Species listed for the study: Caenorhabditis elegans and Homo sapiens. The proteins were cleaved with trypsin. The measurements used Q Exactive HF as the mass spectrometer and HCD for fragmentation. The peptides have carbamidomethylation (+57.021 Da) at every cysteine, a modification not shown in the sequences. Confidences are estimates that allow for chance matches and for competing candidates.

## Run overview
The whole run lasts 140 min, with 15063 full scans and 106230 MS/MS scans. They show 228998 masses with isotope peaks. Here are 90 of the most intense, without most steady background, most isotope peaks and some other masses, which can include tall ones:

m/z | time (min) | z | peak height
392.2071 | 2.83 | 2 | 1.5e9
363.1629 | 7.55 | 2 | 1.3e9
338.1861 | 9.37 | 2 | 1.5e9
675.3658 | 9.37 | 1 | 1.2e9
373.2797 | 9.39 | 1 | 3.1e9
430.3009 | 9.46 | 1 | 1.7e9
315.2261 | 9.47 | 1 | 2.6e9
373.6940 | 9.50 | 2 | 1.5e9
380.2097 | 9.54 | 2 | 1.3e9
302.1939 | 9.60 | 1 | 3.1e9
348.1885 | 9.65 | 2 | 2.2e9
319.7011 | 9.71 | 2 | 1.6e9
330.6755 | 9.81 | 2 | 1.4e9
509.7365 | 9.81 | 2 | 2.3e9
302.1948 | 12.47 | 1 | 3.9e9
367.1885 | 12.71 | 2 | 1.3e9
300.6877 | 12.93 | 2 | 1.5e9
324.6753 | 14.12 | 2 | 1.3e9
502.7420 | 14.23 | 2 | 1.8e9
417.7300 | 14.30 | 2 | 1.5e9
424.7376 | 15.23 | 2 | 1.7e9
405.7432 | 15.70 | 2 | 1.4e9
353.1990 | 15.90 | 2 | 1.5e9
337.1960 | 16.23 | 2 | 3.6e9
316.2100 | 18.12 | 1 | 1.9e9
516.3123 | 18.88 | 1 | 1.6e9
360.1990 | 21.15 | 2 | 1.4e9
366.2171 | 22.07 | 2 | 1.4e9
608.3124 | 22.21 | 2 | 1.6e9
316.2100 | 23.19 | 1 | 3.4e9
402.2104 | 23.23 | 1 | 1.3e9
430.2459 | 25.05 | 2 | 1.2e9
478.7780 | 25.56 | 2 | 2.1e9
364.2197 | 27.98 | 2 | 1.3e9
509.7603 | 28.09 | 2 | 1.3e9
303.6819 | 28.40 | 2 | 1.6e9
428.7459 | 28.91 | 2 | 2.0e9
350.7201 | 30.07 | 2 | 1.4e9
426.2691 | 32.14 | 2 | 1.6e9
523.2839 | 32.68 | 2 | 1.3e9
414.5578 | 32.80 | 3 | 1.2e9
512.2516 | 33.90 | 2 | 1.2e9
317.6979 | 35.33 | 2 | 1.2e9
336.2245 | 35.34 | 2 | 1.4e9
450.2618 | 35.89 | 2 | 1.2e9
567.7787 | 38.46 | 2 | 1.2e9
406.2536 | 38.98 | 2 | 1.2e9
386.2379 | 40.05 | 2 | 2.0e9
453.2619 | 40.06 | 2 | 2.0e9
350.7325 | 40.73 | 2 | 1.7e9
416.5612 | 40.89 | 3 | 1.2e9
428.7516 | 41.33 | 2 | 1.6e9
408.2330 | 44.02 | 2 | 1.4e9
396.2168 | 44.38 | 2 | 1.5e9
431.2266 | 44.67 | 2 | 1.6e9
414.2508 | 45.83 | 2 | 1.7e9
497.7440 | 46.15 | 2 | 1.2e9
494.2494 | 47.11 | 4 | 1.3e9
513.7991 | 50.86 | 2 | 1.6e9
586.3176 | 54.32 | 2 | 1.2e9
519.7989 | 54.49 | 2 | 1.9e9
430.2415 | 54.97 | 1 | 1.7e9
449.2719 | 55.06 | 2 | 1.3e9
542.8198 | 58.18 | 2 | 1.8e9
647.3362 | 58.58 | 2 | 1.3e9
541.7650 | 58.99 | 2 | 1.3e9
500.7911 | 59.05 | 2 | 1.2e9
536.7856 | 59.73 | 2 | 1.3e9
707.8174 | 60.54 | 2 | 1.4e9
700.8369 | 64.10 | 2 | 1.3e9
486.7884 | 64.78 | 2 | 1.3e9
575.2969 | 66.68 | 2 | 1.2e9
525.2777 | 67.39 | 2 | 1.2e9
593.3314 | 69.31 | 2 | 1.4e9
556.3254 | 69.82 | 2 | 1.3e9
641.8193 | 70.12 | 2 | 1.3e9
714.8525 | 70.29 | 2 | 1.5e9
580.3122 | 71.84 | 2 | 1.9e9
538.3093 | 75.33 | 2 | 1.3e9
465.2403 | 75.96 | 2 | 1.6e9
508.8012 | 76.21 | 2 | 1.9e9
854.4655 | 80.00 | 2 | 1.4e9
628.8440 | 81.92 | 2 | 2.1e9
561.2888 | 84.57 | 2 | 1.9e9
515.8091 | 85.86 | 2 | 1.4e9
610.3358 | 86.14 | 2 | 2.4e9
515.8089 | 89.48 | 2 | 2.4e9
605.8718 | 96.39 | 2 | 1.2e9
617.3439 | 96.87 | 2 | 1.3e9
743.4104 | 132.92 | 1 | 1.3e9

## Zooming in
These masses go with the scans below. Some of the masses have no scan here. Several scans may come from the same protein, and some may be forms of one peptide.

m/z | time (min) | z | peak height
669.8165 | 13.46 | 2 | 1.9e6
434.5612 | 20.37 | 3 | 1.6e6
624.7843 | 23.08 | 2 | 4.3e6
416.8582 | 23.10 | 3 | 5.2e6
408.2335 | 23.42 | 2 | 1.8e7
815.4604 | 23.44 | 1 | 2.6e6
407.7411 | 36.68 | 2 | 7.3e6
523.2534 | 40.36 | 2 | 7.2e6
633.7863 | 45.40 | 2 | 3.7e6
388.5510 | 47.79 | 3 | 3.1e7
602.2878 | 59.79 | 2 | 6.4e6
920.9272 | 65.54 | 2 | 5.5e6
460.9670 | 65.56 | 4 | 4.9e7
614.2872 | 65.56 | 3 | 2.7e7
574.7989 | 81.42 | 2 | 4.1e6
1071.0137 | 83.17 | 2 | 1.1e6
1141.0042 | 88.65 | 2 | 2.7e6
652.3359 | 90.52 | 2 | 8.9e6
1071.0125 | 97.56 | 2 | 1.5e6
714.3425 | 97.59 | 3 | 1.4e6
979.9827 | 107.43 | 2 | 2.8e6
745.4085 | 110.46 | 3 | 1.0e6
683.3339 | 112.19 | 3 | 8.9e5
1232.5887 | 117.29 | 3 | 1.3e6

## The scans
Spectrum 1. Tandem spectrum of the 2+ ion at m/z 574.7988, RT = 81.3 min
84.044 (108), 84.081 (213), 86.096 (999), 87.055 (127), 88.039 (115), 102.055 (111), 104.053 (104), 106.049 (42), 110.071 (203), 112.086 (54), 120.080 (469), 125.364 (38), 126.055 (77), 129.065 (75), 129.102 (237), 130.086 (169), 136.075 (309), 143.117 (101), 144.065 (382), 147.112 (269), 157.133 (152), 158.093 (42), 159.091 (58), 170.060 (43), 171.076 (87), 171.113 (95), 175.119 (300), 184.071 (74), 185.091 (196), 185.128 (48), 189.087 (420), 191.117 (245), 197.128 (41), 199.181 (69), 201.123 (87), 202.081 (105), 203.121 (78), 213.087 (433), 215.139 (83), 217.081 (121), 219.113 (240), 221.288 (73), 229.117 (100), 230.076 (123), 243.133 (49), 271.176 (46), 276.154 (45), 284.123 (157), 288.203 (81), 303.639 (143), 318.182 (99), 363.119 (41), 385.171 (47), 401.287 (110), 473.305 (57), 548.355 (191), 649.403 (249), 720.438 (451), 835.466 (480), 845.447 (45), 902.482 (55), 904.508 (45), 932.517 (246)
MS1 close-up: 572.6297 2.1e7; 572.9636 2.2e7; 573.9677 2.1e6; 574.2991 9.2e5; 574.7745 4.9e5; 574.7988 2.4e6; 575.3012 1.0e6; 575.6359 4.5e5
What each peak is:
y(1)	175.119
y(2)	288.203
y(3)	401.287
y(4)	548.355
y(5)	649.403
y(6)	720.438
y(7)	835.466
y(8)	932.517
b(2)	217.081
y(1)-NH3	158.093
y(2)-NH3	271.176
a(1)	88.039
a(2)	189.087
internal PD-CO	185.091
internal PD	213.087
internal PDA	284.123
internal TPDA	385.171
Imm-L/I	86.096
Imm-R-NH3	112.086
Imm-F	120.080
Proposed peptides:
  DTPDATFLLR - secure
Source protein: Metal transporter CNNM3 (CNNM3, Q8NE01, Homo sapiens)

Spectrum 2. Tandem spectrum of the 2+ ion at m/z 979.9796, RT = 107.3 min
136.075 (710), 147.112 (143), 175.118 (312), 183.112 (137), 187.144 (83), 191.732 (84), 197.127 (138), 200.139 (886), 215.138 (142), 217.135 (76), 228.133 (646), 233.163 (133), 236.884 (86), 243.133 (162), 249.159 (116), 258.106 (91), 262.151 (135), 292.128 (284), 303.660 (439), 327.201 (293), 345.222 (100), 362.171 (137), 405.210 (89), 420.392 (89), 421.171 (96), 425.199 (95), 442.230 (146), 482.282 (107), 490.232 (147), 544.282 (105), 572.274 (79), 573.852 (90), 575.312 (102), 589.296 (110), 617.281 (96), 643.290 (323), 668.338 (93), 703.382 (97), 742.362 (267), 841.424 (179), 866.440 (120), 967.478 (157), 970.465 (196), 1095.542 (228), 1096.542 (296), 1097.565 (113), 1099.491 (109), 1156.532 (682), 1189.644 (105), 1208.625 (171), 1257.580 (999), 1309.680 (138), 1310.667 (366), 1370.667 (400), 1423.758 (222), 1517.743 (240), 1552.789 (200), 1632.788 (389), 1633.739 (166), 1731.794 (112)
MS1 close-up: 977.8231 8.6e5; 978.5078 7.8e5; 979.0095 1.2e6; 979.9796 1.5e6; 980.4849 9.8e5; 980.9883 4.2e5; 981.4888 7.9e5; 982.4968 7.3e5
What each peak is: no ion series assigned
Proposed peptides: no peptide assigned

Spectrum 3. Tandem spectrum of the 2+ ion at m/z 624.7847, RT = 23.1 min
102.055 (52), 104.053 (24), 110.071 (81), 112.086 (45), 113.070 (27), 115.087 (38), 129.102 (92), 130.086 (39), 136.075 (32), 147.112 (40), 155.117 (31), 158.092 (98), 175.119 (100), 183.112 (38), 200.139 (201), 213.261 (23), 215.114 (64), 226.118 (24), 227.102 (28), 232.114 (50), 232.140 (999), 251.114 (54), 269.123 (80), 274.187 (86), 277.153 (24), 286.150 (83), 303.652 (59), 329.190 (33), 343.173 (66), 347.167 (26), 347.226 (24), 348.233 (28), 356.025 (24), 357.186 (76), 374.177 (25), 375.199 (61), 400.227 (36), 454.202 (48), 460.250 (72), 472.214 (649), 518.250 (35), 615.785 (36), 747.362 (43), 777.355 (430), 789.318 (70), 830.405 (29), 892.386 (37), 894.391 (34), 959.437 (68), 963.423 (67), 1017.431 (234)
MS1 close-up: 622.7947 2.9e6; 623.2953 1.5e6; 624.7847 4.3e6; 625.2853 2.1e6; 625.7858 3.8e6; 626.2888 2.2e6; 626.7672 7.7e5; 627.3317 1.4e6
What each peak is:
y(1)	175.119
y(2)	232.140
y(3)	347.167
y(4)	460.250
y(7)	777.355
y(8)	892.386
y(9)	963.423
b(2)	286.150
b(3)	357.186
b(4)	472.214
b(7)	789.318
b(9)	1017.431
y(1)-NH3	158.092
y(2)-NH3	215.114
b(2)-NH3	269.123
b(4)-H2O	454.202
a(1)	102.055
a(3)	329.190
precursor-H2O(2+)	615.785
internal RAN[Deamidated]	343.173
internal MEL	374.177
Imm-M	104.053
Imm-R-NH3	112.086
Proposed peptides:
  ERAN[Deamidated]GMELDGR - secure
Source protein: Transformer-2 protein homolog beta (TRA2B, P62995, Homo sapiens) (or a close relative)

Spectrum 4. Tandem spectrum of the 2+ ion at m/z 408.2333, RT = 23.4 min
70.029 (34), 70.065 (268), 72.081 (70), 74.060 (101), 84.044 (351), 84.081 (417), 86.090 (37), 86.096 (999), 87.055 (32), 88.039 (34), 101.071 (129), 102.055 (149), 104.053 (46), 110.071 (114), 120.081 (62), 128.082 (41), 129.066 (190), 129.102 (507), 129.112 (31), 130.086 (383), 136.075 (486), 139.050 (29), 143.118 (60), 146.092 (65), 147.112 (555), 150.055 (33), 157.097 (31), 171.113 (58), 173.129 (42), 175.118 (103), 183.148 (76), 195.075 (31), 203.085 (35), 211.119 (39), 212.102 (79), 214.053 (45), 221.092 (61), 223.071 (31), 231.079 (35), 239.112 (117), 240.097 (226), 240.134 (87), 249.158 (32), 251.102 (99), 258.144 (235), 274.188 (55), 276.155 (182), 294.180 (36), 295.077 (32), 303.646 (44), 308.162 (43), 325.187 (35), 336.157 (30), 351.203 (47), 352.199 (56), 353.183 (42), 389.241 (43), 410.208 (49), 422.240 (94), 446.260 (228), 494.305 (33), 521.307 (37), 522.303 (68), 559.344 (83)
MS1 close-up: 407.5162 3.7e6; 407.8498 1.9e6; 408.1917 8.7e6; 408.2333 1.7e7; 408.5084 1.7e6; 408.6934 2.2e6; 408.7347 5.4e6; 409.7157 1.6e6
What each peak is:
y(1)	147.112
y(2)	276.155
y(3)	389.241
y(4)	446.260
y(5)	559.344
y(1)-H2O	129.102
y(1)-NH3	130.086
y(2)-H2O	258.144
b(2)-H2O	239.112
b(2)-NH3	240.097
b(3)-H2O	352.199
b(3)-NH3	353.183
b(5)-H2O	522.303
a(1)	101.071
internal LG-CO	143.118
internal LG	171.113
Imm-E-H2O	84.044
Imm-K-NH3	84.081
Imm-L/I	86.096
Imm-E	102.055
Proposed peptides:
  QQLGIEK - secure
Source protein: Large ribosomal subunit protein mL44 (MRPL44, Q9H9J2, Homo sapiens) (or a close relative)

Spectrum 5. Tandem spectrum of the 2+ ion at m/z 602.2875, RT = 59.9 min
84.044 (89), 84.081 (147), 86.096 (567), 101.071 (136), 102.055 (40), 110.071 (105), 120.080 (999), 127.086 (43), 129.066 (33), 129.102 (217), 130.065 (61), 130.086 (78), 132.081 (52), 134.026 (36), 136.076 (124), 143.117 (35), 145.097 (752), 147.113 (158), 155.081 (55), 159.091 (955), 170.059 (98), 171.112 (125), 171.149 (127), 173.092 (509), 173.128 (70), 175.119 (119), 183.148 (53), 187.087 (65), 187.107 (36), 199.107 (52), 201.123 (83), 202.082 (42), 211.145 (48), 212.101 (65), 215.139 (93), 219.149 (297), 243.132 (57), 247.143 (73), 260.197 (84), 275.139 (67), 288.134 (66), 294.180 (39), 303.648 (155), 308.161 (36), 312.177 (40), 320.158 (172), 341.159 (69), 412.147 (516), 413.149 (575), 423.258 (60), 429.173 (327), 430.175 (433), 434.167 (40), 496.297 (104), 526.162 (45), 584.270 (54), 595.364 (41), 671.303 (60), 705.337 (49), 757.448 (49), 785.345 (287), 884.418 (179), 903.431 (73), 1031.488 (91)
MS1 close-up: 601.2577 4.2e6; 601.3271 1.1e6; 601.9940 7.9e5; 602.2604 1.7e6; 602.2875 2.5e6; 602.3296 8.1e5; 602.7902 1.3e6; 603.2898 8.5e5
What each peak is:
y(1)	147.113
y(2)	260.197
y(3)	423.258
y(6)	785.345
y(7)	884.418
y(8)	1031.488
b(2)	173.092
b(3)	320.158
y(1)-H2O	129.102
y(1)-NH3	130.086
b(2)-H2O	155.081
a(2)	145.097
internal N[Deamidated]SCY	526.162
Imm-K-NH3	84.081
Imm-L/I	86.096
Imm-F	120.080
Imm-Y	136.076
Proposed peptides:
  TAFVN[Deamidated]SCYIK - favoured
Source protein: Large ribosomal subunit protein mL44 (MRPL44, Q9H9J2, Homo sapiens), if the peptide is right

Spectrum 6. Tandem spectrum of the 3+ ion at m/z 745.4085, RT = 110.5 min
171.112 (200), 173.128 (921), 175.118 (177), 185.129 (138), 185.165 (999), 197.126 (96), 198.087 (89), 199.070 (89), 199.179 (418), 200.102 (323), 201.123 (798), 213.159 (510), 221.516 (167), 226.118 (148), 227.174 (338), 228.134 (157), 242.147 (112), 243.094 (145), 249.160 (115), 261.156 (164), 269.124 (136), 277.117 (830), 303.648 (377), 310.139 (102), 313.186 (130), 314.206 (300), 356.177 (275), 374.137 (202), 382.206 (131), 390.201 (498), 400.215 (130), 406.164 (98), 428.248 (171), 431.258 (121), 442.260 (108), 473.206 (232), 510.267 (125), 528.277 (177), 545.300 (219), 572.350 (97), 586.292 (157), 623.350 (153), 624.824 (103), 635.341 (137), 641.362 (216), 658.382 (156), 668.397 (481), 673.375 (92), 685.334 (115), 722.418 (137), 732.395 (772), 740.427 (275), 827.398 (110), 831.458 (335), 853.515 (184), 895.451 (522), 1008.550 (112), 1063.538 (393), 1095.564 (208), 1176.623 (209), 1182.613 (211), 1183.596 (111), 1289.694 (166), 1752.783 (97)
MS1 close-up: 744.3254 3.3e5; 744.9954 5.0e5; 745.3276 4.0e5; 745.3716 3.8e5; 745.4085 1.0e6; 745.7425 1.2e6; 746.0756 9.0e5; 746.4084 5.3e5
What each peak is:
y(5)	635.341
y(6)	732.395
y(7)	895.451
y(8)	1008.550
y(9)	1095.564
y(10)	1182.613
b(2)	213.159
b(5)	428.248
b(9)	740.427
b(10)	853.515
y(6)-CH4SO	668.397
y(7)-CH4SO	831.458
b(9)-H2O	722.418
a(2)	185.165
internal AGA	200.102
internal VAG	228.134
internal LAG	242.147
internal IAQ	313.186
internal PM[Oxidation]E	374.137
internal IAQS	400.215
internal PM[Oxidation]EV	473.206
internal PM[Oxidation]EVL	586.292
Proposed peptides:
  LVAGSLAGAIAQSSIYPM[Oxidation]EVLK - probable
Source protein: Mitochondrial adenyl nucleotide antiporter SLC25A25 (SLC25A25, Q6KCM7, Homo sapiens)

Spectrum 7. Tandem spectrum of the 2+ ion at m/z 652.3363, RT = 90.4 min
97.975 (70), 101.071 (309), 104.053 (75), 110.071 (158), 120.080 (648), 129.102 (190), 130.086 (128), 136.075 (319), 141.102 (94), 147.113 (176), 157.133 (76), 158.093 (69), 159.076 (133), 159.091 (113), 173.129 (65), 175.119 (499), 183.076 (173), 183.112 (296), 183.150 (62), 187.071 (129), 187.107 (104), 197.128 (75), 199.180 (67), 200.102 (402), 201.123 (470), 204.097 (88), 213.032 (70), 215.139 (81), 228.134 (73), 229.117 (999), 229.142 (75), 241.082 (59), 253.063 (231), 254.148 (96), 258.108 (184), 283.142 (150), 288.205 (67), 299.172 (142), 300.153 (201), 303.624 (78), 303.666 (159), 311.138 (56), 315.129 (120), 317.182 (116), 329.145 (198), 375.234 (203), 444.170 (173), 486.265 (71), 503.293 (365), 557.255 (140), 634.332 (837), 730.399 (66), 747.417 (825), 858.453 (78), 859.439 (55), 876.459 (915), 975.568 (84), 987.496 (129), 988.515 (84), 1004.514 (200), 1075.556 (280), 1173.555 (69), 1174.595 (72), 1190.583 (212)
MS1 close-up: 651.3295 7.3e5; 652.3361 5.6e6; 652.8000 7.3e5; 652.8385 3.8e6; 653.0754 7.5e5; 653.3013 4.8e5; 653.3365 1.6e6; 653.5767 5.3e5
What each peak is:
y(1)	175.119
y(2)	288.205
y(3)	375.234
y(4)	503.293
y(5)	634.332
y(6)	747.417
y(7)	876.459
y(8)	1004.514
y(9)	1075.556
y(10)	1190.583
b(2)	229.117
b(3)	300.153
b(5)	557.255
y(1)-NH3	158.093
y(4)-NH3	486.265
y(7)-H2O	858.453
y(7)-NH3	859.439
y(8)-NH3	987.496
y(10)-NH3	1173.555
a(2)	201.123
internal DA-CO	159.076
internal DA	187.071
internal AQ	200.102
internal QE	258.108
internal DAQ	315.129
internal AQE	329.145
internal DAQE	444.170
Imm-Q	101.071
Imm-M	104.053
Proposed peptides:
  IDAQEIMQSLR - secure
Source protein: Mitochondrial adenyl nucleotide antiporter SLC25A25 (SLC25A25, Q6KCM7, Homo sapiens)

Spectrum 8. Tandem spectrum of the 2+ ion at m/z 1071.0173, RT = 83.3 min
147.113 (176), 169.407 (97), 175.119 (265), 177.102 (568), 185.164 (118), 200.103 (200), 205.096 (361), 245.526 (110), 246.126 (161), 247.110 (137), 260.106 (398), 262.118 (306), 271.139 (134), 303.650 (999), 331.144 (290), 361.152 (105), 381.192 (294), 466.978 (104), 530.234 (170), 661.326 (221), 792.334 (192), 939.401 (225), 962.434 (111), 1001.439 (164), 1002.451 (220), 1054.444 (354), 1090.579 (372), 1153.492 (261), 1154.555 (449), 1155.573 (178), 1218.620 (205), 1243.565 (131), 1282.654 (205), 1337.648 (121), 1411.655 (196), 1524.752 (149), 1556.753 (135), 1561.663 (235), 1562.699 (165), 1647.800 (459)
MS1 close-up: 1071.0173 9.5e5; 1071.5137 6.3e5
What each peak is:
y(1)	147.113
y(10)	1154.555
y(12)	1282.654
y(13)	1411.655
y(14)	1524.752
b(2)	260.106
b(3)	331.144
b(5)	530.234
y(10)-CH4SO	1090.579
internal AQA	271.139
Proposed peptides:
  MQAQASIEGAPEVTM[Oxidation]SSLFK - probable
Source protein: Mitochondrial adenyl nucleotide antiporter SLC25A25 (SLC25A25, Q6KCM7, Homo sapiens)

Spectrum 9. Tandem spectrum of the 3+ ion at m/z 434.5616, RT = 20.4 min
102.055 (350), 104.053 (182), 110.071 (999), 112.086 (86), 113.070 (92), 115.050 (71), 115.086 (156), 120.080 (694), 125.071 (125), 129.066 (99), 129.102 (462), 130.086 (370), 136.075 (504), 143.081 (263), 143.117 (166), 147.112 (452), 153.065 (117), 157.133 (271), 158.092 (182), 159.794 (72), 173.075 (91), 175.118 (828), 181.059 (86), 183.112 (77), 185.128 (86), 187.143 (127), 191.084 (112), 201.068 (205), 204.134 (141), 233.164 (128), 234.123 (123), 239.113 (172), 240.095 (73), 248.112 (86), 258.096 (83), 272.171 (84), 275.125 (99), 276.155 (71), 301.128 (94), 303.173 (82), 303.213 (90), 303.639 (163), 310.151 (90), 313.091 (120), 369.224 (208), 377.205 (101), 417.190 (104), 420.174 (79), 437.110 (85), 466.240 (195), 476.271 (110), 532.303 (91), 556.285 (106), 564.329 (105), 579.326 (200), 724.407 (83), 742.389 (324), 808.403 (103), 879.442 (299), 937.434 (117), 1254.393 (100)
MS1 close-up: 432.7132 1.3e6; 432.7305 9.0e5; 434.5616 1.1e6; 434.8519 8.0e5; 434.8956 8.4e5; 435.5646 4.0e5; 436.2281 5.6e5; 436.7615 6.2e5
What each peak is:
y(1)	175.118
y(2)	303.173
y(3)	466.240
y(4)	579.326
y(5)	742.389
y(6)	879.442
b(2)	185.128
y(1)-NH3	158.092
a(2)	157.133
internal ATH	310.151
Imm-H	110.071
Imm-R-NH3	112.086
Imm-Y	136.075
Proposed peptides:
  LATHHYLYQR - secure
Source protein: Metal transporter CNNM3 (CNNM3, Q8NE01, Homo sapiens)

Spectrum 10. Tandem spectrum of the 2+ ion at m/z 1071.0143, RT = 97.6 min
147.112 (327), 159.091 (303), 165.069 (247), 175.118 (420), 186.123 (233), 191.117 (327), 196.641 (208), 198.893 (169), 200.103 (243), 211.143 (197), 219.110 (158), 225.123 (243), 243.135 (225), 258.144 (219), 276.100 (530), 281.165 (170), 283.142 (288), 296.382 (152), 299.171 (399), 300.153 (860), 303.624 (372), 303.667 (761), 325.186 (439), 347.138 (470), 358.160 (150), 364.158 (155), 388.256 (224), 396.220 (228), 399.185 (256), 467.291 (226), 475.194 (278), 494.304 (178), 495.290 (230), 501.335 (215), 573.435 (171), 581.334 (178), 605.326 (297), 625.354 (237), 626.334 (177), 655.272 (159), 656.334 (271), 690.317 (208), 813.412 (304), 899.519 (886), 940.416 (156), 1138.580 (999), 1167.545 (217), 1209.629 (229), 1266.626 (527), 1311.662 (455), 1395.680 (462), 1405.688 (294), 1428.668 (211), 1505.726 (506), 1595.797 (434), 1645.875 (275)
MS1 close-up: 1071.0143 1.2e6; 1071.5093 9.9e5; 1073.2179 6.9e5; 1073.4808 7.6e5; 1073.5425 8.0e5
What each peak is:
y(1)	147.112
y(4)	494.304
y(5)	581.334
y(7)	813.412
y(10)	1138.580
y(11)	1209.629
y(12)	1266.626
y(13)	1395.680
y(15)	1595.797
b(2)	276.100
b(3)	347.138
b(4)	475.194
b(3)-CH4SO	283.142
internal IEG	300.153
Proposed peptides:
  M[Oxidation]QAQASIEGAPEVTMSSLFK - secure
Source protein: Mitochondrial adenyl nucleotide antiporter SLC25A25 (SLC25A25, Q6KCM7, Homo sapiens)
Apparently also in the isolation window: APLNVTNTAGTSLPSVDLLQK/2 at m/z 1070.08, with y(3) 388.256, b(4) 396.220, b(5) 495.290, y(4) 501.335, y(8) 899.519

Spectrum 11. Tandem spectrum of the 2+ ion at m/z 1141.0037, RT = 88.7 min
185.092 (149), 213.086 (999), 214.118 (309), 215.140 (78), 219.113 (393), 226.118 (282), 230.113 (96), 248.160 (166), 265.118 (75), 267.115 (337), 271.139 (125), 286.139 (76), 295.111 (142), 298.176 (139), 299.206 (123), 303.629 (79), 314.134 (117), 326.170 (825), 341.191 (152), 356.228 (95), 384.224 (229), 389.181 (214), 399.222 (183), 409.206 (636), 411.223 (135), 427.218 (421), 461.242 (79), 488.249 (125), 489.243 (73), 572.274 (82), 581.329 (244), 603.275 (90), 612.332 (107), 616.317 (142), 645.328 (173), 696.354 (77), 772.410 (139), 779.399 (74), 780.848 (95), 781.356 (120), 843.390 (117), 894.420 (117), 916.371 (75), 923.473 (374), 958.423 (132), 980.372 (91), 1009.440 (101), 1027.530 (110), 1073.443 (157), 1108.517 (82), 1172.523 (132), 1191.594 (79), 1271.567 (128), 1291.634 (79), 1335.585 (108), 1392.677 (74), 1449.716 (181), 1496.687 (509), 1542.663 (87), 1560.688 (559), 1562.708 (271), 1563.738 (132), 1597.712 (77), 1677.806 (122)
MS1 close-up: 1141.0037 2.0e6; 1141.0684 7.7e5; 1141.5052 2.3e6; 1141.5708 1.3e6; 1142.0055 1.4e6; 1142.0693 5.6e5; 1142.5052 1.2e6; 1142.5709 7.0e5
What each peak is:
y(2)	248.160
y(3)	411.223
y(5)	581.329
y(6)	696.354
y(7)	843.390
y(8)	958.423
y(9)	1073.443
y(10)	1172.523
y(11)	1335.585
y(13)	1560.688
y(13)(2+)	780.848
b(2)	295.111
y(8)-CH4SO	894.420
y(9)-CH4SO	1009.440
y(10)-CH4SO	1108.517
y(13)-CH4SO	1496.687
y(13)-H2O	1542.663
a(2)	267.115
internal DGL	286.139
internal PDL	326.170
internal PQY	389.181
internal PDLT	427.218
internal PQYV	488.249
internal PQYVD	603.275
y(13)(2+)+i	781.356
Proposed peptides:
  YMPDLTPQYVDDM[Oxidation]DGLYTK - secure
Source protein: Polynucleotide 5'-hydroxyl-kinase NOL9 (NOL9, Q5SY16, Homo sapiens)

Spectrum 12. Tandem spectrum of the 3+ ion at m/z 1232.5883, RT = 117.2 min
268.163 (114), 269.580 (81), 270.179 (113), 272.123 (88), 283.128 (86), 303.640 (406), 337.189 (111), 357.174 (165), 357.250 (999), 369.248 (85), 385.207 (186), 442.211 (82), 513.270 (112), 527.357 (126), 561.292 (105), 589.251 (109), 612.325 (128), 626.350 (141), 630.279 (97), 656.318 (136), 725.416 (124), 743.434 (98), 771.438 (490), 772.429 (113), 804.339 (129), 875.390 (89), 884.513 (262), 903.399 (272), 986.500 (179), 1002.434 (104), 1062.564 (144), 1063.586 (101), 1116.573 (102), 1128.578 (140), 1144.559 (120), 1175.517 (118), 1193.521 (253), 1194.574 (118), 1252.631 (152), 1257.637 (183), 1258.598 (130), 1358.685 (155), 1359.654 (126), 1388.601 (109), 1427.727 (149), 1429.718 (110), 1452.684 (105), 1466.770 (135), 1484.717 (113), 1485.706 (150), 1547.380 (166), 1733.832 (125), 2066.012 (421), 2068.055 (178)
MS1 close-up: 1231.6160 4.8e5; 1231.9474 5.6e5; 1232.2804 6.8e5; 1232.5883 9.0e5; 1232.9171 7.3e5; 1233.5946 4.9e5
What each peak is:
y(3)	357.250
y(5)	527.357
y(7)	743.434
y(9)	986.500
y(13)	1358.685
b(12)	1193.521
b(18)	1733.832
y(7)-H2O	725.416
y(23)-NH3(2+)	1194.574
b(12)-H2O	1175.517
Proposed peptides:
  LGTTAGQM[Oxidation]CSGLPGLSSVDINNFGDSINESEGIPLK selected as M+1 - uncertain
Source protein: Proliferation marker protein Ki-67 (MKI67, P46013, Homo sapiens), if the peptide is right

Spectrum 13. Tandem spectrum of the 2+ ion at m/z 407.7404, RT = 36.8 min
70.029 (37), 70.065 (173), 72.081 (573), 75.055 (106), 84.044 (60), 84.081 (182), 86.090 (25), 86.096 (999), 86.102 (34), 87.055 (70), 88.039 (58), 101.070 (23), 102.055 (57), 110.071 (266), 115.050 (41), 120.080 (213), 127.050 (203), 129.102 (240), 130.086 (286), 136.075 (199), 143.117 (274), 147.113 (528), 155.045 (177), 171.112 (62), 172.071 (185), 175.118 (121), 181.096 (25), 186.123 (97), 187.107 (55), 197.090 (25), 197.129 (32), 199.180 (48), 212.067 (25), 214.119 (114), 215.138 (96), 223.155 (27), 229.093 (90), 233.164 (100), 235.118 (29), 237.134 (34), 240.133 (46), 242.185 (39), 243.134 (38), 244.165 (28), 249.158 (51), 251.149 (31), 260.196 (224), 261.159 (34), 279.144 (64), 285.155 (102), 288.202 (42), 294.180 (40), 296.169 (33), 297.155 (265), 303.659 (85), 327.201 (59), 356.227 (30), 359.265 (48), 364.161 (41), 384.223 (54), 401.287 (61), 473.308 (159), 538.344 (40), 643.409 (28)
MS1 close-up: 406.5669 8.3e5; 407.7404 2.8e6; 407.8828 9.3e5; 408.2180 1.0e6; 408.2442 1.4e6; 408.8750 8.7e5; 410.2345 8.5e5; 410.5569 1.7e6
What each peak is:
y(1)	147.113
y(2)	260.196
y(3)	359.265
y(4)	473.308
y(6)	643.409
b(2)	172.071
b(3)	229.093
y(1)-H2O	129.102
y(1)-NH3	130.086
y(2)-H2O	242.185
b(2)-NH3	155.045
b(3)-NH3	212.067
internal GI-CO	143.117
internal GI	171.112
internal NV-CO	186.123
internal NV	214.119
internal NGI	285.155
internal INV	327.201
internal GINV	384.223
Imm-V	72.081
Imm-K-NH3	84.081
Imm-L/I	86.096
Imm-N	87.055
Proposed peptides:
  GNGINVLK - probable
Source protein: Mitochondrial adenyl nucleotide antiporter SLC25A25 (SLC25A25, Q6KCM7, Homo sapiens) (or a close relative)

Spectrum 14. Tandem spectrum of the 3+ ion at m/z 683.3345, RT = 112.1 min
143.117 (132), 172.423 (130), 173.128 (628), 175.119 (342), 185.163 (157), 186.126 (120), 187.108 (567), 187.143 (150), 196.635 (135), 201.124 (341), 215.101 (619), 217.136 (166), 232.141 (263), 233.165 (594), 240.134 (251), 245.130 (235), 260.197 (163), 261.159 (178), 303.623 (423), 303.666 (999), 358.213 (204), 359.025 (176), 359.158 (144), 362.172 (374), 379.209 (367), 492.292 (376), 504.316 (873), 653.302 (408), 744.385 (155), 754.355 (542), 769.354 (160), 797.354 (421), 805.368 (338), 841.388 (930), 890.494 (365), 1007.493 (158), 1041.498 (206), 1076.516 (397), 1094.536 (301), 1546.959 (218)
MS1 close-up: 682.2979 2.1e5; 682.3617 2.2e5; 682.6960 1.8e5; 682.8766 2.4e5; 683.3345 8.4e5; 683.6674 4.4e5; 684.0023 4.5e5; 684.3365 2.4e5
What each peak is: no ion series assigned
Proposed peptides: not identified

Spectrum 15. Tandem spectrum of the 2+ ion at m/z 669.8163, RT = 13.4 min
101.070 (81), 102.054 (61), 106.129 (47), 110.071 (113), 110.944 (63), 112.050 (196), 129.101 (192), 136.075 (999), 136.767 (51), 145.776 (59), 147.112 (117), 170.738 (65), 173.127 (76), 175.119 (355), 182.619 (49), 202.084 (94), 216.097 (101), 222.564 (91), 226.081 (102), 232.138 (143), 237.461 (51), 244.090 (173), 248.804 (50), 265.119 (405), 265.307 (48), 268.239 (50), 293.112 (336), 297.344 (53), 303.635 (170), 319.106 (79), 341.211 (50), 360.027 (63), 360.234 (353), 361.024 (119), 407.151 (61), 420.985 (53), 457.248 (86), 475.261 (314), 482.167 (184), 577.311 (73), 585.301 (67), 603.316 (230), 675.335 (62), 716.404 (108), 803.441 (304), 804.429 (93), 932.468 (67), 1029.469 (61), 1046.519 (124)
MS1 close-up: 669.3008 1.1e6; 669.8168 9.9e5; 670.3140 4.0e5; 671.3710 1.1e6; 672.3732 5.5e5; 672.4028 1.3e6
What each peak is:
y(1)	147.112
y(3)	360.234
y(4)	475.261
y(5)	603.316
y(6)	716.404
y(7)	803.441
y(8)	932.468
y(9)	1046.519
b(2)	293.112
b(3)	407.151
y(1)-H2O	129.101
y(4)-H2O	457.248
a(2)	265.119
internal EN-CO	216.097
internal EN-H2O	226.081
internal EN	244.090
Imm-Q	101.070
Imm-E	102.054
Imm-Y	136.075
Proposed peptides:
  YENESLQN[Deamidated]GRK - secure
Source protein: Proliferation marker protein Ki-67 (MKI67, P46013, Homo sapiens)

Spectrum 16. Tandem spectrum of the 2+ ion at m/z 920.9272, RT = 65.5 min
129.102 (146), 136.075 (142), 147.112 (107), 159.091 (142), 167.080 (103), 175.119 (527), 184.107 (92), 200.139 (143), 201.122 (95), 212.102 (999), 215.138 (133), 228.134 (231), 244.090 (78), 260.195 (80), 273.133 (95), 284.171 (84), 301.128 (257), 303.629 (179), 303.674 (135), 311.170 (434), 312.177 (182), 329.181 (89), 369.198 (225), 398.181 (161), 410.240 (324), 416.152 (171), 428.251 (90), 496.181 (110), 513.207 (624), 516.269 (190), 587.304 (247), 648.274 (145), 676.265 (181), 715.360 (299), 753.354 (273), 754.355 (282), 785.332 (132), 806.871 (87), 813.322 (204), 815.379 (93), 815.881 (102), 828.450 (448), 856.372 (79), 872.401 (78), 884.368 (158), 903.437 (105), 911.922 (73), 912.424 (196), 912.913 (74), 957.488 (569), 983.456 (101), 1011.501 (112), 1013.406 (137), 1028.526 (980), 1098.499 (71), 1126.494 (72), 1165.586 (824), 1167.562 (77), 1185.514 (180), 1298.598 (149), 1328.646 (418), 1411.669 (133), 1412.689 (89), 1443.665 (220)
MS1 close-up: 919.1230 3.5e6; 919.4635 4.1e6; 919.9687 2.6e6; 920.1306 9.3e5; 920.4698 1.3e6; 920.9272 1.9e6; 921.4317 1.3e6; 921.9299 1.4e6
What each peak is:
y(1)	175.119
y(2)	312.177
y(3)	369.198
y(4)	516.269
y(5)	587.304
y(6)	715.360
y(7)	828.450
y(8)	957.488
y(9)	1028.526
y(10)	1165.586
y(11)	1328.646
y(12)	1443.665
y(13)(2+)	815.379
y(14)(2+)	872.401
b(2)	212.102
b(3)	398.181
b(4)	513.207
b(5)	676.265
b(6)	813.322
b(7)	884.368
b(8)	1013.406
b(9)	1126.494
y(9)-NH3	1011.501
y(13)-NH3(2+)	806.871
b(4)-NH3	496.181
a(2)	184.107
a(5)	648.274
a(6)	785.332
a(7)	856.372
a(9)	1098.499
precursor-H2O(2+)	911.922
internal NW-CO	273.133
internal NW	301.128
internal NWD	416.152
Imm-Y	136.075
Imm-W	159.091
y(13)(2+)+i	815.881
Proposed peptides:
  PNWDYHAEIQAFGHR - secure
Source protein: Large ribosomal subunit protein mL44 (MRPL44, Q9H9J2, Homo sapiens)

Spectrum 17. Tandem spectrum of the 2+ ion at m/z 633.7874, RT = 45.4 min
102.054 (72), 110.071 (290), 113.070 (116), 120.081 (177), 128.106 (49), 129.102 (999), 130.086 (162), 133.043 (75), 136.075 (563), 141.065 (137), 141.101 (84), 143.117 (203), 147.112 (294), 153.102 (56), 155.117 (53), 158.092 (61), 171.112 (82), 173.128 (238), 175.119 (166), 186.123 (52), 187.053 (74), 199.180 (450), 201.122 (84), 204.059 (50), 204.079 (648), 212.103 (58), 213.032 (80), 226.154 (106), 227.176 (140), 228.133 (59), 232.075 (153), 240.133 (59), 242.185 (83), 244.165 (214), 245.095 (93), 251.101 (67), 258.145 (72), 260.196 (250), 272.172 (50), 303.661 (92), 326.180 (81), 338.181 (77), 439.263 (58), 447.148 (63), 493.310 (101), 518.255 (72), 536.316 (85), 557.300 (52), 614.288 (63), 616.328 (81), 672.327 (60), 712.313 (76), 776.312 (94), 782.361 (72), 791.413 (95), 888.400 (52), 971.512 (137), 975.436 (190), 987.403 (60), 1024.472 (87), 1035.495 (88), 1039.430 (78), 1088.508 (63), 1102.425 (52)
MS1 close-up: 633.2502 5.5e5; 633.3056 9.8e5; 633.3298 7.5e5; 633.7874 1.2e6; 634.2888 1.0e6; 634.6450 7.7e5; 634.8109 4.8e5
What each peak is:
y(1)	147.112
y(2)	260.196
y(7)	791.413
y(9)	1035.495
y(9)(2+)	518.255
b(2)	232.075
y(1)-H2O	129.102
y(1)-NH3	130.086
y(2)-H2O	242.185
a(1)	133.043
a(2)	204.079
Proposed peptides:
  CAPM[Oxidation]SDLTDLK - probable
Source protein: Proliferation marker protein Ki-67 (MKI67, P46013, Homo sapiens)

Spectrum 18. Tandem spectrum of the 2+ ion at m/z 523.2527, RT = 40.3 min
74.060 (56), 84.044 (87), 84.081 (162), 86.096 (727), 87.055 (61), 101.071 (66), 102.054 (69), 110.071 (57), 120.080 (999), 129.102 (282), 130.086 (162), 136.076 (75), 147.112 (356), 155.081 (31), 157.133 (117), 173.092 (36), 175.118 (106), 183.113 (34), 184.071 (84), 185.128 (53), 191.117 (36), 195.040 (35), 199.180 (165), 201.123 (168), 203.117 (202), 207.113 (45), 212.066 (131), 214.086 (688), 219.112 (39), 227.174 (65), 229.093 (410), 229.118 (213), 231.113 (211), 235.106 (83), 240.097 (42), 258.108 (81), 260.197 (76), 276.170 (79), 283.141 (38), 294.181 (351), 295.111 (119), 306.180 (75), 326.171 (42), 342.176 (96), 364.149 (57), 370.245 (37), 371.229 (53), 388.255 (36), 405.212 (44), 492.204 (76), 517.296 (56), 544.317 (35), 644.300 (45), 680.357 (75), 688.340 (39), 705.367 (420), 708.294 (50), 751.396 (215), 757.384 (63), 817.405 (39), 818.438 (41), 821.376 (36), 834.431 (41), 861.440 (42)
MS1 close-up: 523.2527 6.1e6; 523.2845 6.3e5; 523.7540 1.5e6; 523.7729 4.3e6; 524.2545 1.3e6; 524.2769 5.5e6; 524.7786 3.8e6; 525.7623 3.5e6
What each peak is:
y(1)	147.112
y(2)	260.197
y(3)	388.255
y(4)	517.296
y(5)	680.357
y(6)	751.396
b(2)	295.111
y(1)-H2O	129.102
y(1)-NH3	130.086
y(3)-H2O	370.245
y(3)-NH3	371.229
y(7)-CH4SO	834.431
b(2)-CH4SO	231.113
internal AYE	364.149
internal AYEQ	492.204
Imm-E-H2O	84.044
Imm-K-NH3	84.081
Imm-L/I	86.096
Imm-Q	101.071
Imm-E	102.054
Imm-F	120.080
Imm-Y	136.076
Proposed peptides:
  FM[Oxidation]AYEQIK - secure
Source protein: Mitochondrial adenyl nucleotide antiporter SLC25A25 (SLC25A25, Q6KCM7, Homo sapiens) (or a close relative)

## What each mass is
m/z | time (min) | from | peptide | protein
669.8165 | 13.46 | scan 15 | YENESLQN[Deamidated]GRK | MKI67
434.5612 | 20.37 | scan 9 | LATHHYLYQR | CNNM3
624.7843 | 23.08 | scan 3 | ERAN[Deamidated]GMELDGR | TRA2B (or a close relative)
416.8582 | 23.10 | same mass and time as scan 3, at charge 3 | ERAN[Deamidated]GMELDGR | TRA2B (or a close relative)
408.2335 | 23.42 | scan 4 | QQLGIEK | MRPL44 (or a close relative)
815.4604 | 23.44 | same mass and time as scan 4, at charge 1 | QQLGIEK | MRPL44 (or a close relative)
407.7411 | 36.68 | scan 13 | GNGINVLK | SLC25A25 (or a close relative)
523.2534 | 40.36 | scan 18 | FM[Oxidation]AYEQIK | SLC25A25 (or a close relative)
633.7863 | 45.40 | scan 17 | CAPM[Oxidation]SDLTDLK | MKI67
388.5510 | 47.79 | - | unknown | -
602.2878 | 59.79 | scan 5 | TAFVN[Deamidated]SCYIK (uncertain) | MRPL44, if the peptide is right
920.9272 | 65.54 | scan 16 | PNWDYHAEIQAFGHR | MRPL44
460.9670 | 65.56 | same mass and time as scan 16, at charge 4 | PNWDYHAEIQAFGHR | MRPL44
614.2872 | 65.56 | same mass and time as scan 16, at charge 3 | PNWDYHAEIQAFGHR | MRPL44
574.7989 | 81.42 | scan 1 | DTPDATFLLR | CNNM3
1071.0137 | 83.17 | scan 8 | MQAQASIEGAPEVTM[Oxidation]SSLFK | SLC25A25
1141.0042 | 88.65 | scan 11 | YMPDLTPQYVDDM[Oxidation]DGLYTK | NOL9
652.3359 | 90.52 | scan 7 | IDAQEIMQSLR | SLC25A25
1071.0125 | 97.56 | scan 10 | M[Oxidation]QAQASIEGAPEVTMSSLFK | SLC25A25
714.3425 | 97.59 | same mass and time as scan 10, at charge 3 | M[Oxidation]QAQASIEGAPEVTMSSLFK | SLC25A25
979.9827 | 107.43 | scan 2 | unknown | -
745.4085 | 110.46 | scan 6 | LVAGSLAGAIAQSSIYPM[Oxidation]EVLK | SLC25A25
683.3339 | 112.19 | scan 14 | unknown | -
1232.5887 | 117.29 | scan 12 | LGTTAGQM[Oxidation]CSGLPGLSSVDINNFGDSINESEGIPLK selected as M+1 (uncertain) | MKI67, if the peptide is right

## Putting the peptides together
- Scans 1 and 9: 2 peptides of Metal transporter CNNM3 (CNNM3, Q8NE01, Homo sapiens). These scans cover residues 56-65 and 542-551 of its 707 residues.
- Scans 4 and 16: 2 peptides of Large ribosomal subunit protein mL44 (MRPL44, Q9H9J2, Homo sapiens). These scans cover residues 64-78 and 106-112 of its 332 residues. 1 of the peptides could also come from a close relative. Scan 5 may belong here too.
- Scans 6, 7, 8, 10, 13 and 18: 5 peptides of Mitochondrial adenyl nucleotide antiporter SLC25A25 (SLC25A25, Q6KCM7, Homo sapiens). These scans cover residues 98-108, 245-252, 261-268, 284-305 and 405-424 of its 469 residues. 2 of the peptides could also come from a close relative.
- Scans 15 and 17: 2 peptides of Proliferation marker protein Ki-67 (MKI67, P46013, Homo sapiens). These scans cover residues 97-107 and 958-968 of its 3256 residues. Scan 12 may belong here too.